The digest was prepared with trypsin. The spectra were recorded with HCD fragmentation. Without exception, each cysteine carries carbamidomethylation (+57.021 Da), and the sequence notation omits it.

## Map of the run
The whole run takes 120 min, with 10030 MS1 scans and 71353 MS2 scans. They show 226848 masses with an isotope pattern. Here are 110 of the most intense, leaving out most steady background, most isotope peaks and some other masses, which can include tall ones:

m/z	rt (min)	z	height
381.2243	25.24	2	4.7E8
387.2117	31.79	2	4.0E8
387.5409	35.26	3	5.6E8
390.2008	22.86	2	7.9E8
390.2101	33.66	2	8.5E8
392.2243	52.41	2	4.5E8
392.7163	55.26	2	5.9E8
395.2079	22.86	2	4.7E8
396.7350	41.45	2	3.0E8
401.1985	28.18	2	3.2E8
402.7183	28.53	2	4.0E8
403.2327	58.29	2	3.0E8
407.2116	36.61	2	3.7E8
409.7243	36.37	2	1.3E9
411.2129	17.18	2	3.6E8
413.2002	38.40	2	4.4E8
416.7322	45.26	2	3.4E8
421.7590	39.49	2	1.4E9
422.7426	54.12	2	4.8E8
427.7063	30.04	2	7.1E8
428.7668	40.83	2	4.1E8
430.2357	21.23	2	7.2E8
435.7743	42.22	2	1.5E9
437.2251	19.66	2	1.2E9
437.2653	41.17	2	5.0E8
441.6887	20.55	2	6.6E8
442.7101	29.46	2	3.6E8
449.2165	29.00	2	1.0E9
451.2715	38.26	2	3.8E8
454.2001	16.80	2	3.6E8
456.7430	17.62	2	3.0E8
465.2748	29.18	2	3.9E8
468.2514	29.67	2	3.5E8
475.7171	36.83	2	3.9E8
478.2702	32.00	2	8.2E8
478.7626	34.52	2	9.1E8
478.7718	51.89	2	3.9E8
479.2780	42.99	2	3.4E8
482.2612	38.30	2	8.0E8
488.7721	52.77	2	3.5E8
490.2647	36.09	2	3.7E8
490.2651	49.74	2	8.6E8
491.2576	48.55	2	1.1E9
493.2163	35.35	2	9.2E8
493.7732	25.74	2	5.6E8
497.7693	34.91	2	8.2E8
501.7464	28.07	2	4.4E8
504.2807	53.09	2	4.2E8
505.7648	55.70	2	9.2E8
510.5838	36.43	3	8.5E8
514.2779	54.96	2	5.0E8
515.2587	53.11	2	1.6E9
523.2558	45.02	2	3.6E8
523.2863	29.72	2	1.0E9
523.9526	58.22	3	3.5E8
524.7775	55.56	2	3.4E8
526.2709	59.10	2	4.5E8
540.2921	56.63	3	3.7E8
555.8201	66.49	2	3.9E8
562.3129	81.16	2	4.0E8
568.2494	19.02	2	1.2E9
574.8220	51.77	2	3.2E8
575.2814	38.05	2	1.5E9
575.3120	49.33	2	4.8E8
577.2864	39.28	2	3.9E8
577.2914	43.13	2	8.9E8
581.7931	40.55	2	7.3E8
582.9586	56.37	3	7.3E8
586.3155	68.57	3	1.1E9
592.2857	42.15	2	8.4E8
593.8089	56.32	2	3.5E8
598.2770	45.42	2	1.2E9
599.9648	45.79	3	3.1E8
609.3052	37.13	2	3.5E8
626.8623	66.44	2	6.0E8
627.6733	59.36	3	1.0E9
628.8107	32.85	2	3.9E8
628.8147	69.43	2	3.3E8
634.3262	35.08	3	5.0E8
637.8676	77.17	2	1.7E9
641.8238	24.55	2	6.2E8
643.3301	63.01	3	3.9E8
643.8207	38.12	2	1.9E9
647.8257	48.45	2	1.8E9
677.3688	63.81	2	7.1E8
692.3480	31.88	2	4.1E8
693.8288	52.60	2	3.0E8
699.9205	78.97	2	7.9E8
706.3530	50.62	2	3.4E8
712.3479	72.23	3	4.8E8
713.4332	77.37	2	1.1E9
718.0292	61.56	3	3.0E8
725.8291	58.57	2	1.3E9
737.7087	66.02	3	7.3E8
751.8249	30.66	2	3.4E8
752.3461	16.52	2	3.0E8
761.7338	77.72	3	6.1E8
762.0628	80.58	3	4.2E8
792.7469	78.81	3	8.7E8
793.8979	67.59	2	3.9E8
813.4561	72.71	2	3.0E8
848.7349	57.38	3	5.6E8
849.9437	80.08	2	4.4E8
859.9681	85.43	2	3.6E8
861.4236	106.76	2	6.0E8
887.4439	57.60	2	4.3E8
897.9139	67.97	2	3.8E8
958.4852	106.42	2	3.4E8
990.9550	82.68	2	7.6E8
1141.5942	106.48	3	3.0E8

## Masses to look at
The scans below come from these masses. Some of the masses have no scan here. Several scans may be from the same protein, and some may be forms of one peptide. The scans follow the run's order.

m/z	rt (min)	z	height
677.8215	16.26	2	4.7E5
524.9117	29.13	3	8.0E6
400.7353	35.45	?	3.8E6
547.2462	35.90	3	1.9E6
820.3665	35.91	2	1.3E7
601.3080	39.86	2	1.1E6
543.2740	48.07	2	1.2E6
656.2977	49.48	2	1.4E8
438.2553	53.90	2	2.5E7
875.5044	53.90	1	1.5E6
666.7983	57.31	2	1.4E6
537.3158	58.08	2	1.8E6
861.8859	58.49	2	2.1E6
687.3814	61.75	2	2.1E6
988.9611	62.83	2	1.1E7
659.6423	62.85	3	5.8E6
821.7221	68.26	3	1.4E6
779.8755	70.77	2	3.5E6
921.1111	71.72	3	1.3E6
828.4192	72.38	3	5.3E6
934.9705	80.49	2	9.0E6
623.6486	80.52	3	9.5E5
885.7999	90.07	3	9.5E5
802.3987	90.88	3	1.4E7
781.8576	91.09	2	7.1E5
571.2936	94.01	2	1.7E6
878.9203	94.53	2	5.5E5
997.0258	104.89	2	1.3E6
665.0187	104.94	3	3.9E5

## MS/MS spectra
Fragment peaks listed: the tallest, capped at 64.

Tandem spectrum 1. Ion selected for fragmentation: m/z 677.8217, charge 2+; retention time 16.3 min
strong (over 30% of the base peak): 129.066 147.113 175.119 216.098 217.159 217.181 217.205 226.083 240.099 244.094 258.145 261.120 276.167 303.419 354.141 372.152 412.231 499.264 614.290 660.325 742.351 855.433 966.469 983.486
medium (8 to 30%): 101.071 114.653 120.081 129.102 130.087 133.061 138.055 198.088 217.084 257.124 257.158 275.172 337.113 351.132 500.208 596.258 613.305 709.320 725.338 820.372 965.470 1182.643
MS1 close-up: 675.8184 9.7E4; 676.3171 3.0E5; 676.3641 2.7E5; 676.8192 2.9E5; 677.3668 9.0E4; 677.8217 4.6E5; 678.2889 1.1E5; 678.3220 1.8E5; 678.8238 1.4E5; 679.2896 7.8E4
Hits:
- [+27.9949]-SQQQLQDSHQK, highly likely
What each peak is: 101.07 = immonium Q, 129.10 = y1-H2O, 130.09 = y1-NH3, 147.11 = y1, 216.10 = a2, 226.08 = b2-H2O, 244.09 = b2, 257.12 = internal-QQ, 258.15 = y2-NH3, 275.17 = y2, 354.14 = b3-H2O, 372.15 = b3, 412.23 = y3, 499.26 = y4, 500.21 = b4, 614.29 = y5, 742.35 = y6, 855.43 = y7, 966.47 = y8-NH3, 983.49 = y8

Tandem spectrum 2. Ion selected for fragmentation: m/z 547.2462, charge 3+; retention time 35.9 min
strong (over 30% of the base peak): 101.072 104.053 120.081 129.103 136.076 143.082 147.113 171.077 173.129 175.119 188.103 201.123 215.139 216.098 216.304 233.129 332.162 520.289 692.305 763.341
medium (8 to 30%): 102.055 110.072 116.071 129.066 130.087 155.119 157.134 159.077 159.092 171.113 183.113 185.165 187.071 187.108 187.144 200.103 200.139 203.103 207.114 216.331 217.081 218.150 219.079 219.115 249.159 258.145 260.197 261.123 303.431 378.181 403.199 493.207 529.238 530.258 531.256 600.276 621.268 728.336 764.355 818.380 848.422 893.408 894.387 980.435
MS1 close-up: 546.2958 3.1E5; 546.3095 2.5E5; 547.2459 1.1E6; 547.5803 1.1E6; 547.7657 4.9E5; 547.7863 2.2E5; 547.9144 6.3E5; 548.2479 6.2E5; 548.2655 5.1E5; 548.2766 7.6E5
Hits:
- NTPYAAQMAAQDCAK, almost certain
What each peak is: 101.07 = immonium Q, 104.05 = immonium M, 129.10 = y1-H2O, 130.09 = y1-NH3, 136.08 = immonium Y, 147.11 = y1, 188.10 = a2, 200.14 = y2-H2O, 201.12 = y2-NH3, 216.10 = b2, 218.15 = y2, 332.16 = internal-PYA, 378.18 = y3, 403.20 = internal-PYAA, 493.21 = y4, 529.24 = b5-H2O, 531.26 = internal-PYAAQ, 600.28 = b6-H2O, 621.27 = y5, 692.31 = y6, 728.34 = b7-H2O, 763.34 = y7, 894.39 = y8

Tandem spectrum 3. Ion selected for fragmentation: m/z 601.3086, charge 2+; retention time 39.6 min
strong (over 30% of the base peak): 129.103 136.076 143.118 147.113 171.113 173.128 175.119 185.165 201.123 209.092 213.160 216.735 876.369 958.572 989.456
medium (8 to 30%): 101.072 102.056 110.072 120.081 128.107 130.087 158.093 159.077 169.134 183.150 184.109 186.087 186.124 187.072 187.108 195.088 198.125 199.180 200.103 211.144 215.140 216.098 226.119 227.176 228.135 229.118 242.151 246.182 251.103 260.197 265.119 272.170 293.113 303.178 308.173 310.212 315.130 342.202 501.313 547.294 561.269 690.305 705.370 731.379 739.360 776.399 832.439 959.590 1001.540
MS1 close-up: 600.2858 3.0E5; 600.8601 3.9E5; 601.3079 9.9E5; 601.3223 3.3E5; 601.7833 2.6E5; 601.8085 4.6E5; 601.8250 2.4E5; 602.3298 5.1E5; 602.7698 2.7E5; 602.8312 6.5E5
Hits:
- VLLGEEEEQR, almost certain
What each peak is: 101.07 = immonium Q, 102.06 = immonium E, 158.09 = y1-NH3, 175.12 = y1, 185.17 = a2, 213.16 = b2, 303.18 = y2, 561.27 = y4, 690.31 = y5, 876.37 = y7, 989.46 = y8

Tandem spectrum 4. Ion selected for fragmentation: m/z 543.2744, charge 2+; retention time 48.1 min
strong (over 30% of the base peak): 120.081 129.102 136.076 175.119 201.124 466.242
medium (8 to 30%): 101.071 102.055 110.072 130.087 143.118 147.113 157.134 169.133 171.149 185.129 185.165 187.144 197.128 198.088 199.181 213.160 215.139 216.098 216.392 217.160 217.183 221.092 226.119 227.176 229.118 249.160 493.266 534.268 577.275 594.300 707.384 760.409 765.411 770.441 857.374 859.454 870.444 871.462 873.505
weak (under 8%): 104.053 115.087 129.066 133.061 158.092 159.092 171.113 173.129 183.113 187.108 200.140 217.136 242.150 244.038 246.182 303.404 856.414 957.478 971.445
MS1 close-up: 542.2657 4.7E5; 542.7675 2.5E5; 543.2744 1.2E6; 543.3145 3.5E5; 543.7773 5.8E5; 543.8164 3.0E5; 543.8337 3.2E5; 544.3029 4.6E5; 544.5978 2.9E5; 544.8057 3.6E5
Hits:
- QSYLQGFSR, almost certain
What each peak is: 101.07 = a1, 120.08 = immonium F, 136.08 = immonium Y, 158.09 = y1-NH3, 175.12 = y1, 198.09 = b2-H2O, 216.10 = b2, 466.24 = y4, 534.27 = parent-H2O++, 577.28 = y5-NH3, 594.30 = y5, 707.38 = y6, 870.44 = y7, 957.48 = y8

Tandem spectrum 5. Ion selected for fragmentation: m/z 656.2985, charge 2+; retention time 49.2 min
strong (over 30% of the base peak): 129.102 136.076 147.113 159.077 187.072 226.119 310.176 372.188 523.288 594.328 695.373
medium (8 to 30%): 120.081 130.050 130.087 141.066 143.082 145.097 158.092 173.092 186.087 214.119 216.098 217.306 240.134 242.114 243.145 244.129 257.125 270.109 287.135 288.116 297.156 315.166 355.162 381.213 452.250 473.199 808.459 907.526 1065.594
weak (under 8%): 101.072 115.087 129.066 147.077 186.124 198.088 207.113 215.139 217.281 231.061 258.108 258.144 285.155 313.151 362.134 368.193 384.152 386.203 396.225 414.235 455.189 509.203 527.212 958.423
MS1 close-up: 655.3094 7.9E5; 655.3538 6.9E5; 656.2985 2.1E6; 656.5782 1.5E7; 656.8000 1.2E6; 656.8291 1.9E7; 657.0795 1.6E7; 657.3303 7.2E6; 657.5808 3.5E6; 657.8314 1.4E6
Hits:
- ESYFVDAQPQQ, more likely than not
What each peak is: 101.07 = immonium Q, 120.08 = immonium F, 129.07 = y1-H2O, 130.05 = y1-NH3, 136.08 = immonium Y, 147.08 = y1, 257.13 = y2-H2O, 258.11 = y2-NH3, 355.16 = y3-NH3, 362.13 = b3-H2O, 372.19 = y3, 509.20 = b4-H2O, 527.21 = b4

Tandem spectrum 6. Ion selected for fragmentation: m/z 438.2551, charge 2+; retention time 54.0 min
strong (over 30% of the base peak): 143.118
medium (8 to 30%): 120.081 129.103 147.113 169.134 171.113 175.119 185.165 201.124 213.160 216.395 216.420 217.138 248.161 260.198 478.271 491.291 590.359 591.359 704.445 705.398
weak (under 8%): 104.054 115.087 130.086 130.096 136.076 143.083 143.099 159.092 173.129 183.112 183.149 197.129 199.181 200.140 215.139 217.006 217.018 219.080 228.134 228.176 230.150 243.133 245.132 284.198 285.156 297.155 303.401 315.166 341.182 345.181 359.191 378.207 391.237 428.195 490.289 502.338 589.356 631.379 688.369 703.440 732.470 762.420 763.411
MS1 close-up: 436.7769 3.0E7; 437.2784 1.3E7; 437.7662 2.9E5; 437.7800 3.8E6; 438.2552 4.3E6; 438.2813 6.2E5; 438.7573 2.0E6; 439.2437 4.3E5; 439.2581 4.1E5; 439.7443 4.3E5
Hits:
- GLGGISMLK, almost certain
What each peak is: 104.05 = immonium M, 129.10 = y1-H2O, 130.09 = y1-NH3, 143.12 = a2, 147.11 = y1, 171.11 = b2, 173.13 = internal-IS-CO, 183.11 = internal-IS-H2O, 200.14 = a3, 201.12 = internal-IS, 217.14 = internal-ML-CO, 219.08 = internal-SM, 228.13 = b3, 245.13 = internal-ML, 260.20 = y2, 285.16 = b4, 315.17 = internal-GGIS, 391.24 = y3, 478.27 = y4, 591.36 = y5, 688.37 = y7-NH3, 705.40 = y7

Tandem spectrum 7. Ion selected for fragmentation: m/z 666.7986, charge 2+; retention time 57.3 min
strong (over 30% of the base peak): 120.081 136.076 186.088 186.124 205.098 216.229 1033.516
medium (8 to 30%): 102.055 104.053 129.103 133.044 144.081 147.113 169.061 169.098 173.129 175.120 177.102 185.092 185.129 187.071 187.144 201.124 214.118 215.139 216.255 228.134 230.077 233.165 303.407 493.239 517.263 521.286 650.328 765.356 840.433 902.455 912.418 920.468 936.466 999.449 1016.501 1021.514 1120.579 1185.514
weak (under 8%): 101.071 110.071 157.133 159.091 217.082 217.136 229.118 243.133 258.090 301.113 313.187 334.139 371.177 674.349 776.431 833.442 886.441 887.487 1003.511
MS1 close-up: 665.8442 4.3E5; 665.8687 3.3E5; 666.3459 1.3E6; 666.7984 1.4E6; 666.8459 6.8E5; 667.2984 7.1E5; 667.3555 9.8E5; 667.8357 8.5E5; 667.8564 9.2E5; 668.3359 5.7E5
Hits:
- FGESFDEAQFR, almost certain
What each peak is: 101.07 = immonium Q, 102.06 = immonium E, 120.08 = immonium F, 175.12 = y1, 177.10 = a2, 205.10 = b2, 334.14 = b3, 521.29 = y4, 650.33 = y5, 765.36 = y6, 912.42 = y7, 999.45 = y8, 1185.51 = y10

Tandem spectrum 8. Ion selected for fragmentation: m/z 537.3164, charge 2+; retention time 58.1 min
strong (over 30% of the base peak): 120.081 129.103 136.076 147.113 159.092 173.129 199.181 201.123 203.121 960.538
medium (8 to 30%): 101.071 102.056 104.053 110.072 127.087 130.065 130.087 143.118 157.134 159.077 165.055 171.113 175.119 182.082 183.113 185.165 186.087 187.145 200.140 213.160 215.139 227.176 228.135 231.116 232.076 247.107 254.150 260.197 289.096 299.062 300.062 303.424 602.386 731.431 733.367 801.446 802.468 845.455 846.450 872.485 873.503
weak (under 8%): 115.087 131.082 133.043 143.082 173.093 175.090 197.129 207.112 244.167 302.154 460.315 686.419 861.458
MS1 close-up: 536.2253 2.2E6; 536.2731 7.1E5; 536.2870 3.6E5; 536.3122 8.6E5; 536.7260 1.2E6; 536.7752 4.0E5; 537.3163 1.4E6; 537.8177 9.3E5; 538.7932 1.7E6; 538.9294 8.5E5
Hits:
- ISAAEAASLIK, almost certain
What each peak is: 102.06 = immonium E, 129.10 = y1-H2O, 130.09 = y1-NH3, 147.11 = y1, 173.13 = a2, 183.11 = b2-H2O, 201.12 = b2, 244.17 = a3, 254.15 = b3-H2O, 260.20 = y2, 460.32 = y4, 602.39 = y6, 731.43 = y7, 802.47 = y8, 873.50 = y9, 960.54 = y10

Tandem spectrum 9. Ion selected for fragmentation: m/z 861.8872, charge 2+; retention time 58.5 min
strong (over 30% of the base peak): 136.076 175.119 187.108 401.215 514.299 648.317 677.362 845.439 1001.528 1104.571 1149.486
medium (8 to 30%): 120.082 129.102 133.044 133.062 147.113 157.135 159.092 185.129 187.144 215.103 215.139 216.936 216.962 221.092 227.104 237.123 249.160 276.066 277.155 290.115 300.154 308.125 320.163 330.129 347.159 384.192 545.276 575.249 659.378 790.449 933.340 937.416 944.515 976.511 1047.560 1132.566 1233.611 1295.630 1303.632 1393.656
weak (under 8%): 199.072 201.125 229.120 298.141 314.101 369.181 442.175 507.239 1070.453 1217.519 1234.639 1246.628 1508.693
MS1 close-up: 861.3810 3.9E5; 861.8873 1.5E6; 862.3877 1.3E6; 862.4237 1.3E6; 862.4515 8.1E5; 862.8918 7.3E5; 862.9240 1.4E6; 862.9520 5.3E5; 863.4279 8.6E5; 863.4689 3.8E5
Hits:
- IADSWPDSLDDTCAR via the M+1 peak, more likely than not
What each peak is: 133.04 = immonium C(cam), 157.14 = a2, 159.09 = immonium W, 175.12 = y1, 185.13 = b2, 300.15 = b3, 369.18 = b4-H2O, 507.24 = y4, 575.25 = y10++, 937.42 = y8, 1149.49 = y10

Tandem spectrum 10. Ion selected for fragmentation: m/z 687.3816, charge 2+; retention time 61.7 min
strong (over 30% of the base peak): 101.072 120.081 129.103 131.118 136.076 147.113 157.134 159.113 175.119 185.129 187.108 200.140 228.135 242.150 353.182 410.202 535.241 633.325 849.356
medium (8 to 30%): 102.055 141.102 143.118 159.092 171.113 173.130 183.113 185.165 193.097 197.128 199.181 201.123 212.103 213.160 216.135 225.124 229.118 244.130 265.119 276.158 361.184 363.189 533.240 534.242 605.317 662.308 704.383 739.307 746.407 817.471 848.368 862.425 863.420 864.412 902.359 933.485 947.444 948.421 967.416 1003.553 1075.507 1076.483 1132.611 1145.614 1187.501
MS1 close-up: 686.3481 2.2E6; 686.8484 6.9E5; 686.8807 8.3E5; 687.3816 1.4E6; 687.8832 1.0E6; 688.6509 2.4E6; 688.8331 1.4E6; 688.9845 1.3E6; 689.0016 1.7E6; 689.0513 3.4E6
Hits:
- LQESVIVEISKE, highly likely
What each peak is: 101.07 = immonium Q, 102.06 = immonium E, 225.12 = b2-NH3, 242.15 = b2, 276.16 = y2, 353.18 = b3-H2O, 363.19 = y3, 605.32 = y5, 704.38 = y6, 817.47 = y7, 1132.61 = y10

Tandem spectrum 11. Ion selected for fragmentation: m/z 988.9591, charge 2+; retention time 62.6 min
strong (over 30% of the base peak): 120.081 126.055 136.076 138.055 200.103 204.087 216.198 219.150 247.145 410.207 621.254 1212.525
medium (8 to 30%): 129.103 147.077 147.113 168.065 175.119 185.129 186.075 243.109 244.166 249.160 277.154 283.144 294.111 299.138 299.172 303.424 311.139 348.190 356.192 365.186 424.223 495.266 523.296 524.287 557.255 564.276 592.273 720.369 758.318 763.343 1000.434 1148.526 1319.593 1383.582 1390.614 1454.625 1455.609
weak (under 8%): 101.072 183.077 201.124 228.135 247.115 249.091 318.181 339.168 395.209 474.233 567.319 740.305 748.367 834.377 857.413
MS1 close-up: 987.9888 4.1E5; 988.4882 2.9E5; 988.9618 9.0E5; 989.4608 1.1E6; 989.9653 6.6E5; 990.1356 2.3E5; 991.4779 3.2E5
Hits:
- VFYLAGNPDIEHPETM[+15.9949]Q, almost certain
What each peak is: 101.07 = immonium Q, 120.08 = immonium F, 136.08 = immonium Y, 147.08 = y1, 185.13 = internal-LA, 219.15 = a2, 243.11 = internal-AGN, 247.15 = b2, 249.09 = internal-TM[+15.9949], 249.16 = internal-YL-CO, 277.15 = internal-YL, 283.14 = internal-FY-CO, 294.11 = y2, 311.14 = internal-FY, 348.19 = internal-YLA, 356.19 = internal-LAGN, 410.21 = b3, 424.22 = internal-FYL, 523.30 = b4, 557.26 = y5-CH4SO, 592.27 = internal-PDIEH, 621.25 = y5, 740.31 = y6-H2O, 748.37 = b7-NH3, 758.32 = y6, 1000.43 = y8, 1148.53 = y10-CH4SO, 1212.53 = y10, 1319.59 = y12-CH4SO, 1383.58 = y12, 1454.63 = y13

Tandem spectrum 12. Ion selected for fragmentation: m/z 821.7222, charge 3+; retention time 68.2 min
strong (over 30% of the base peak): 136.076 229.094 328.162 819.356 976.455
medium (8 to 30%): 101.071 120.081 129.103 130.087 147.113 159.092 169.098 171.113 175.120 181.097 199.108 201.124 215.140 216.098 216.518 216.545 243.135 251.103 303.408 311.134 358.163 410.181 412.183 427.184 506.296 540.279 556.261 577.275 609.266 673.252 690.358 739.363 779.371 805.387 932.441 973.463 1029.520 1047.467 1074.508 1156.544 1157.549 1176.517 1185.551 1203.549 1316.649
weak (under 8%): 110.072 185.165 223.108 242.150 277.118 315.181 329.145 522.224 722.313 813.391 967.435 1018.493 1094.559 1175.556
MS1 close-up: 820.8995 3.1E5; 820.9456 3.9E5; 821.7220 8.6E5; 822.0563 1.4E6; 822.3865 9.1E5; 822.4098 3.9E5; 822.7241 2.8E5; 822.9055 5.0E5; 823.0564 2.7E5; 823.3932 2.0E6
Hits:
- YSWKPEGGAPVIEDIPAEEMDK via the M+2 peak, highly likely
What each peak is: 129.10 = y1-H2O, 130.09 = y1-NH3, 136.08 = immonium Y, 147.11 = y1, 159.09 = immonium W, 223.11 = a2, 251.10 = b2, 358.16 = internal-IED, 410.18 = y7++, 412.18 = internal-PEGGA, 427.18 = internal-PAEE, 522.22 = y4, 673.25 = internal-PAEEMD, 813.39 = b15-NH3++, 819.36 = y7, 932.44 = y8, 976.46 = b9, 1047.47 = y9, 1176.52 = y10

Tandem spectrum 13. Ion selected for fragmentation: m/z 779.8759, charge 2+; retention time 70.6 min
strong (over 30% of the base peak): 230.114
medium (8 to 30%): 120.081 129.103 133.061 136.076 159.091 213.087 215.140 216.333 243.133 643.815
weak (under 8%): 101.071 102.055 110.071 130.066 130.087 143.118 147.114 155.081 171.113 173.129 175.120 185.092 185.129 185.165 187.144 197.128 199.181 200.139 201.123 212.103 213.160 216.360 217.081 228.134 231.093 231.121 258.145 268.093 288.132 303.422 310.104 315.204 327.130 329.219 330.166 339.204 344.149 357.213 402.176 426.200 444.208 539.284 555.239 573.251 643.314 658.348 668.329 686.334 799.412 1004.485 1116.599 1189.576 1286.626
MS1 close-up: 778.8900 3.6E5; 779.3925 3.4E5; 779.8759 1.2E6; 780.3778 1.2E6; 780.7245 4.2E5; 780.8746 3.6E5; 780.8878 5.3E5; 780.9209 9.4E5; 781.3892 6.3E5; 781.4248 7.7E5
Hits:
- IESEGGLIETWNPN, almost certain
What each peak is: 102.06 = immonium E, 133.06 = y1, 143.12 = internal-GL-CO, 159.09 = immonium W, 171.11 = internal-GL, 212.10 = y2-H2O, 213.09 = y2-NH3, 215.14 = a2, 217.08 = internal-ES, 228.13 = internal-GGL, 230.11 = y2, 243.13 = b2, 288.13 = internal-TW, 327.13 = y3-NH3, 330.17 = b3, 402.18 = internal-TWN, 555.24 = b6-H2O, 573.25 = b6, 668.33 = b7-H2O, 686.33 = b7, 799.41 = b8

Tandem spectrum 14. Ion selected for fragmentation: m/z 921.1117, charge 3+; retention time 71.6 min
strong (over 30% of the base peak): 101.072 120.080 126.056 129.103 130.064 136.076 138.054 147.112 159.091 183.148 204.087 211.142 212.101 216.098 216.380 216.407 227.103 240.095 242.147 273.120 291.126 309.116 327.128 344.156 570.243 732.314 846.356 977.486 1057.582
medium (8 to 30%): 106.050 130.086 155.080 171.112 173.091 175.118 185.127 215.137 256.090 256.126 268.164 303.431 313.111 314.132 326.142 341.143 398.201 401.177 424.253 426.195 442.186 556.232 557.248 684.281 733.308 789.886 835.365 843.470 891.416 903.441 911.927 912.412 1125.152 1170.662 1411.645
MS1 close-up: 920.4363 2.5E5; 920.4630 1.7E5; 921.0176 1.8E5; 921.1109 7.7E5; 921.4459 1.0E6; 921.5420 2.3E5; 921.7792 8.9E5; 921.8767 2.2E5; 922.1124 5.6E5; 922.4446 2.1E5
Hits:
- QSQVSELKYEGNWGPLVNPESQQGS, highly likely
What each peak is: 101.07 = a1, 106.05 = y1, 136.08 = immonium Y, 159.09 = immonium W, 216.10 = b2, 268.16 = internal-GPL, 273.12 = y3-H2O, 291.13 = y3, 314.13 = internal-PES, 326.14 = b3-H2O, 327.13 = b3-NH3, 341.14 = internal-NPE, 344.16 = b3, 401.18 = y4-H2O, 424.25 = internal-PLVN, 426.20 = b4-NH3, 732.31 = y7, 846.36 = y8

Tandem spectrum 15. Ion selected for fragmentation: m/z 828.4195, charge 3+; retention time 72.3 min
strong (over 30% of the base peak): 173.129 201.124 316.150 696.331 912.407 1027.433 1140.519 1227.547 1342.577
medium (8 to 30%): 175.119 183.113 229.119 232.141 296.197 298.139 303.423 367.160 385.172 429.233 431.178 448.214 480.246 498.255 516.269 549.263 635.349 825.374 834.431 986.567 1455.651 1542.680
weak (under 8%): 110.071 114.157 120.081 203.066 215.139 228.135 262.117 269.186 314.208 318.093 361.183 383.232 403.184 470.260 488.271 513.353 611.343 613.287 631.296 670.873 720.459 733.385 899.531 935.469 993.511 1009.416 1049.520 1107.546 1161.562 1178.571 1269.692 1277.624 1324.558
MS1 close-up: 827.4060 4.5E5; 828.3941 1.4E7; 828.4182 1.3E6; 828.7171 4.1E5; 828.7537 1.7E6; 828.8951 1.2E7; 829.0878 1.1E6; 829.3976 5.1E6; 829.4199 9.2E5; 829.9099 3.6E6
Hits: no peptide assigned

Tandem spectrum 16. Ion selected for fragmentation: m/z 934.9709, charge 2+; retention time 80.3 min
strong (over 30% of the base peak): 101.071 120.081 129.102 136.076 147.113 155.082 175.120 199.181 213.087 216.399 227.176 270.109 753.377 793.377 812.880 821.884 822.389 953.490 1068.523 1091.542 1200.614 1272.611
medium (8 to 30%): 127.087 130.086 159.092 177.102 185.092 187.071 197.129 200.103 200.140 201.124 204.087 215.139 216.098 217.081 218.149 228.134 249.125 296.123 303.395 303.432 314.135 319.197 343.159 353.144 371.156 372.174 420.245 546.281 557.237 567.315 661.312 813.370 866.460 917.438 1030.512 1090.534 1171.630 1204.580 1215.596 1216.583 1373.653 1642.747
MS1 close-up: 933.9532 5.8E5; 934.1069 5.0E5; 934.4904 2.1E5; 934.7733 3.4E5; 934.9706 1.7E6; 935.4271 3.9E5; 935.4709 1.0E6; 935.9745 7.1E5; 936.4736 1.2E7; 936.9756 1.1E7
Hits:
- LLGPDTGFDSIGEFTTAK, almost certain
What each peak is: 120.08 = immonium F, 127.09 = internal-GP-CO, 129.10 = y1-H2O, 130.09 = y1-NH3, 147.11 = y1, 155.08 = internal-GP, 185.09 = internal-PD-CO, 187.07 = internal-GE, 199.18 = a2, 200.14 = y2-H2O, 201.12 = y2-NH3, 213.09 = internal-PD, 217.08 = internal-DT, 218.15 = y2, 227.18 = b2, 249.13 = internal-FT, 270.11 = internal-GPD, 296.12 = internal-PDT-H2O, 314.14 = internal-PDT, 319.20 = y3, 371.16 = internal-GPDT, 420.25 = y4, 567.32 = y5, 753.38 = y7, 793.38 = y15++, 812.88 = y16-H2O++, 813.37 = y16-NH3++, 821.88 = y16++, 822.39 = y16++ isotope, 866.46 = y8, 953.49 = y9, 1068.52 = y10, 1215.60 = y11, 1272.61 = y12, 1373.65 = y13, 1642.75 = y16

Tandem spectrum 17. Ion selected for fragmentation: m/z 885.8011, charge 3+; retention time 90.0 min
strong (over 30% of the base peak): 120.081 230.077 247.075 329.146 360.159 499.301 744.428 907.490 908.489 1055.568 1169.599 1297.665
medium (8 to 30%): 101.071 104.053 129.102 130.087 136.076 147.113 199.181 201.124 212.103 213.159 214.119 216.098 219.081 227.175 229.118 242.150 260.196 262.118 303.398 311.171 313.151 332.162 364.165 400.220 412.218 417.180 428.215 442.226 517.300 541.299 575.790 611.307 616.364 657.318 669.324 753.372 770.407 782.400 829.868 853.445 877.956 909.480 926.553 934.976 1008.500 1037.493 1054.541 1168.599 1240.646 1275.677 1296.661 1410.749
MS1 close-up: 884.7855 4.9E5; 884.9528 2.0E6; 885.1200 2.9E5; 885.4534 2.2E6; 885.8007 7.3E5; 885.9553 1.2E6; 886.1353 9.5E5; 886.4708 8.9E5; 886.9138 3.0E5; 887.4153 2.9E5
Hits:
- VNDVLVFNPNVAYDGHAAELGSLLK, highly likely
What each peak is: 120.08 = immonium F, 129.10 = y1-H2O, 130.09 = y1-NH3, 136.08 = immonium Y, 147.11 = y1, 214.12 = b2, 260.20 = y2, 311.17 = internal-PNV, 329.15 = b3, 400.22 = a4, 428.22 = b4, 541.30 = b5, 770.41 = b7-NH3, 877.96 = y17++, 934.98 = y18++, 1008.50 = y19++

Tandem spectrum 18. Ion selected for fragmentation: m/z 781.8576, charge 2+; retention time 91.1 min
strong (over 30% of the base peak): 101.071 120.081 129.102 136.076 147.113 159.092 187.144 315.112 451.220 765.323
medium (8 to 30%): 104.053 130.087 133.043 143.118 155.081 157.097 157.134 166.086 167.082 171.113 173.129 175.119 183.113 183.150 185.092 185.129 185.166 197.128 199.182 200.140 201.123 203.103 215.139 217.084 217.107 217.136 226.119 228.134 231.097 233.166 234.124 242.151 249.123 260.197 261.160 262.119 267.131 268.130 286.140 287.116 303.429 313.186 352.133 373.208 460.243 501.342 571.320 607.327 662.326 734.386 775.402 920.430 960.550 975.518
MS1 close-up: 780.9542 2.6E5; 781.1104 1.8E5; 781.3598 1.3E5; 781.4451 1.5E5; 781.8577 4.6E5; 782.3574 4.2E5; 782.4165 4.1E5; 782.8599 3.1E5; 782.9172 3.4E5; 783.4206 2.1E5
Hits:
- GIFGM[+15.9949]IYPGCPSTF, about even
What each peak is: 104.05 = immonium M, 120.08 = immonium F, 133.04 = immonium C(cam), 136.08 = immonium Y, 143.12 = a2, 166.09 = y1, 171.11 = b2, 249.12 = y2-H2O, 267.13 = y2, 268.13 = internal-PST-H2O, 286.14 = internal-PST, 315.11 = internal-PGC, 352.13 = internal-FGM[+15.9949], 451.22 = y4, 571.32 = b6-CH4SO, 734.39 = b7-CH4SO, 765.32 = y7

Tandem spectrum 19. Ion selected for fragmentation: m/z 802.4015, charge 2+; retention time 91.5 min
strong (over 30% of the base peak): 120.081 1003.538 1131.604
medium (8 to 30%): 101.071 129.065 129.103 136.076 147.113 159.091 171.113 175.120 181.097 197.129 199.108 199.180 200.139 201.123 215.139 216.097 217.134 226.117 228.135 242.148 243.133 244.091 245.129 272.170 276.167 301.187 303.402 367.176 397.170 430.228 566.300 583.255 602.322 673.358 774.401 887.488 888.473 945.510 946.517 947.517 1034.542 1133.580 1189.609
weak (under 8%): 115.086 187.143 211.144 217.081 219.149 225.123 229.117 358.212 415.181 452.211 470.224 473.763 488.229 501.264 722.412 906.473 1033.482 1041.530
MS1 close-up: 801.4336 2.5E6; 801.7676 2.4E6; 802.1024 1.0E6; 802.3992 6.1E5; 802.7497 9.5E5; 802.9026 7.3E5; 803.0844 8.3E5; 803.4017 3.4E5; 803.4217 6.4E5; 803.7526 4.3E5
Hits:
- TDPTWPTTWFVPR, almost certain
What each peak is: 120.08 = immonium F, 159.09 = immonium W, 175.12 = y1, 217.08 = b2, 272.17 = y2, 397.17 = b4-H2O, 415.18 = b4, 583.26 = b5-H2O, 888.47 = y7-H2O, 906.47 = y7, 1003.54 = y8, 1189.61 = y9

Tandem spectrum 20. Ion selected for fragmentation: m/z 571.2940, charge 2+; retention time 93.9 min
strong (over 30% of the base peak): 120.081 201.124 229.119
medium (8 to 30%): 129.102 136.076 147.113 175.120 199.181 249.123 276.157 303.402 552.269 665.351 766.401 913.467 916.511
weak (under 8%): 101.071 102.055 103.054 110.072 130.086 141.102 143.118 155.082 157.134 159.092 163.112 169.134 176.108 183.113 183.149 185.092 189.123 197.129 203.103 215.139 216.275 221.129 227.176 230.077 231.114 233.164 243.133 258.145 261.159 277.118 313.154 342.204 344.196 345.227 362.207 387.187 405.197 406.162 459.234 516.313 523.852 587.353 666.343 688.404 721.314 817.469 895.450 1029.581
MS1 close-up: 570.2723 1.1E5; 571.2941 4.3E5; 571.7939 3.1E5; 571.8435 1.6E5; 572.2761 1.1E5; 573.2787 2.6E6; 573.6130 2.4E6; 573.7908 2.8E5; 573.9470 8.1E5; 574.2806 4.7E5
Hits:
- DLFTLFEEK, almost certain
What each peak is: 102.06 = immonium E, 120.08 = immonium F, 129.10 = y1-H2O, 130.09 = y1-NH3, 147.11 = y1, 197.13 = internal-TL-H2O, 201.12 = a2, 215.14 = internal-TL, 221.13 = internal-FT-CO, 229.12 = b2, 231.11 = internal-FT-H2O, 233.16 = internal-LF-CO, 249.12 = internal-FT, 258.15 = y2-H2O, 261.16 = internal-LF, 276.16 = y2, 277.12 = internal-FE, 344.20 = internal-LFT-H2O, 362.21 = internal-LFT, 387.19 = y3-H2O, 405.20 = y3, 406.16 = internal-FEE, 552.27 = y4, 665.35 = y5, 766.40 = y6, 895.45 = y7-H2O, 913.47 = y7

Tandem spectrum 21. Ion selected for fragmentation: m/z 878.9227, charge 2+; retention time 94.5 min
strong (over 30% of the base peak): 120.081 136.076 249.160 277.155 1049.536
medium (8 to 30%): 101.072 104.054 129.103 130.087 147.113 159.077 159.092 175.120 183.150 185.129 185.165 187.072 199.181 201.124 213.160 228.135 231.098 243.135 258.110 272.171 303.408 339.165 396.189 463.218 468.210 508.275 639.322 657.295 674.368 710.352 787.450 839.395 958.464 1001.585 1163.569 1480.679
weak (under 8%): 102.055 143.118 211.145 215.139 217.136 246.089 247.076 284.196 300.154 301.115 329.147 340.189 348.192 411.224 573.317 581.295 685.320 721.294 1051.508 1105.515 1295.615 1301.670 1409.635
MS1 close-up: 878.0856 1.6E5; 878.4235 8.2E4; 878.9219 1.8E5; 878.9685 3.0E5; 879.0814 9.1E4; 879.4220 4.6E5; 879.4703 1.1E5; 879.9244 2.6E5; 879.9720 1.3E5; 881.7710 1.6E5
Hits:
- YLADMNPIEAMDFVK, almost certain
What each peak is: 102.06 = immonium E, 104.05 = immonium M, 120.08 = immonium F, 129.10 = y1-H2O, 130.09 = y1-NH3, 136.08 = immonium Y, 147.11 = y1, 159.08 = internal-AD-CO, 183.15 = internal-PI-CO, 185.13 = internal-LA, 187.07 = internal-AD, 211.15 = internal-PI, 215.14 = internal-IE-CO, 243.14 = internal-IE, 246.09 = internal-MN, 247.08 = internal-DM, 249.16 = a2, 277.16 = b2, 300.15 = internal-LAD, 340.19 = internal-PIE, 348.19 = b3, 411.22 = internal-PIEA, 463.22 = b4, 508.28 = y4, 639.32 = y5, 657.30 = internal-PIEAMD, 710.35 = y6, 839.40 = y7, 1049.54 = y9, 1163.57 = y10, 1409.64 = y12, 1480.68 = y13

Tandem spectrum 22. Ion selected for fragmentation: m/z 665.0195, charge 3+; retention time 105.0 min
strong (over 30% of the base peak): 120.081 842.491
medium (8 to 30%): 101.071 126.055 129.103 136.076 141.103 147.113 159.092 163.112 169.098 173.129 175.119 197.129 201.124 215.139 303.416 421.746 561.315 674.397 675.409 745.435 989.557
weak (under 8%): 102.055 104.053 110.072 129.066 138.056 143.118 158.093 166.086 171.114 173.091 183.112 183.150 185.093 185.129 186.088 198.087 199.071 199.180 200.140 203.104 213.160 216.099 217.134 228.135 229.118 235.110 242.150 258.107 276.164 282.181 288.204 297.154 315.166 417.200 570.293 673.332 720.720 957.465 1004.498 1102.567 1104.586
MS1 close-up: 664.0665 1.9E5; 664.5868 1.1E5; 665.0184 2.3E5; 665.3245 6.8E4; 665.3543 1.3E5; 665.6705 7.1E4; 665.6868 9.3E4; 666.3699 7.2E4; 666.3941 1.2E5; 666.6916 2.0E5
Hits:
- AGSVTTATSLDFPALSWLR, almost certain
What each peak is: 101.07 = a2, 120.08 = immonium F, 129.07 = b2, 141.10 = internal-PA-CO, 158.09 = y1-NH3, 159.09 = immonium W, 169.10 = internal-PA, 173.09 = internal-TA, 173.13 = internal-VT-CO, 175.12 = y1, 183.11 = internal-VT-H2O, 185.09 = internal-TT-H2O, 185.13 = internal-AL, 198.09 = b3-H2O, 201.12 = internal-VT, 203.10 = internal-TT, 216.10 = b3, 229.12 = internal-LD, 282.18 = internal-PAL, 288.20 = y2, 297.15 = b4-H2O, 315.17 = b4, 417.20 = internal-TSLD, 421.75 = y7++, 561.32 = y4, 570.29 = b7-H2O, 674.40 = y5, 745.44 = y6, 842.49 = y7, 989.56 = y8, 1004.50 = b11, 1104.59 = y9

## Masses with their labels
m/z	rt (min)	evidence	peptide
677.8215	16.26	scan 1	[+27.9949]-SQQQLQDSHQK
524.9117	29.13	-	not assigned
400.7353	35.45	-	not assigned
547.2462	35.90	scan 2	NTPYAAQMAAQDCAK
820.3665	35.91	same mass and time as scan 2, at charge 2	NTPYAAQMAAQDCAK
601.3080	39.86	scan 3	VLLGEEEEQR
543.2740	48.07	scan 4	QSYLQGFSR
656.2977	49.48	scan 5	ESYFVDAQPQQ (uncertain)
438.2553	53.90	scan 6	GLGGISMLK
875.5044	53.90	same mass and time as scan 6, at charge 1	GLGGISMLK
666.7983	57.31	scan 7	FGESFDEAQFR
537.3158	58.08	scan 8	ISAAEAASLIK
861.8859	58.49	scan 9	IADSWPDSLDDTCAR via the M+1 peak (uncertain)
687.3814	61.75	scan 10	LQESVIVEISKE
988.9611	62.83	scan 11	VFYLAGNPDIEHPETM[+15.9949]Q
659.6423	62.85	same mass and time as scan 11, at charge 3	VFYLAGNPDIEHPETM[+15.9949]Q
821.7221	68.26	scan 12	YSWKPEGGAPVIEDIPAEEMDK via the M+2 peak
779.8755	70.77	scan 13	IESEGGLIETWNPN
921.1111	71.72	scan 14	QSQVSELKYEGNWGPLVNPESQQGS
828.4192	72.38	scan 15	not assigned
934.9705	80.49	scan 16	LLGPDTGFDSIGEFTTAK
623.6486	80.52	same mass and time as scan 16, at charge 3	LLGPDTGFDSIGEFTTAK
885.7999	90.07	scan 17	VNDVLVFNPNVAYDGHAAELGSLLK
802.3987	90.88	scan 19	TDPTWPTTWFVPR
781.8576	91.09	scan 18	GIFGM[+15.9949]IYPGCPSTF (uncertain)
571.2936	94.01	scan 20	DLFTLFEEK
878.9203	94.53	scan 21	YLADMNPIEAMDFVK
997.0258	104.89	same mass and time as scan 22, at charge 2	AGSVTTATSLDFPALSWLR
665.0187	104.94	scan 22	AGSVTTATSLDFPALSWLR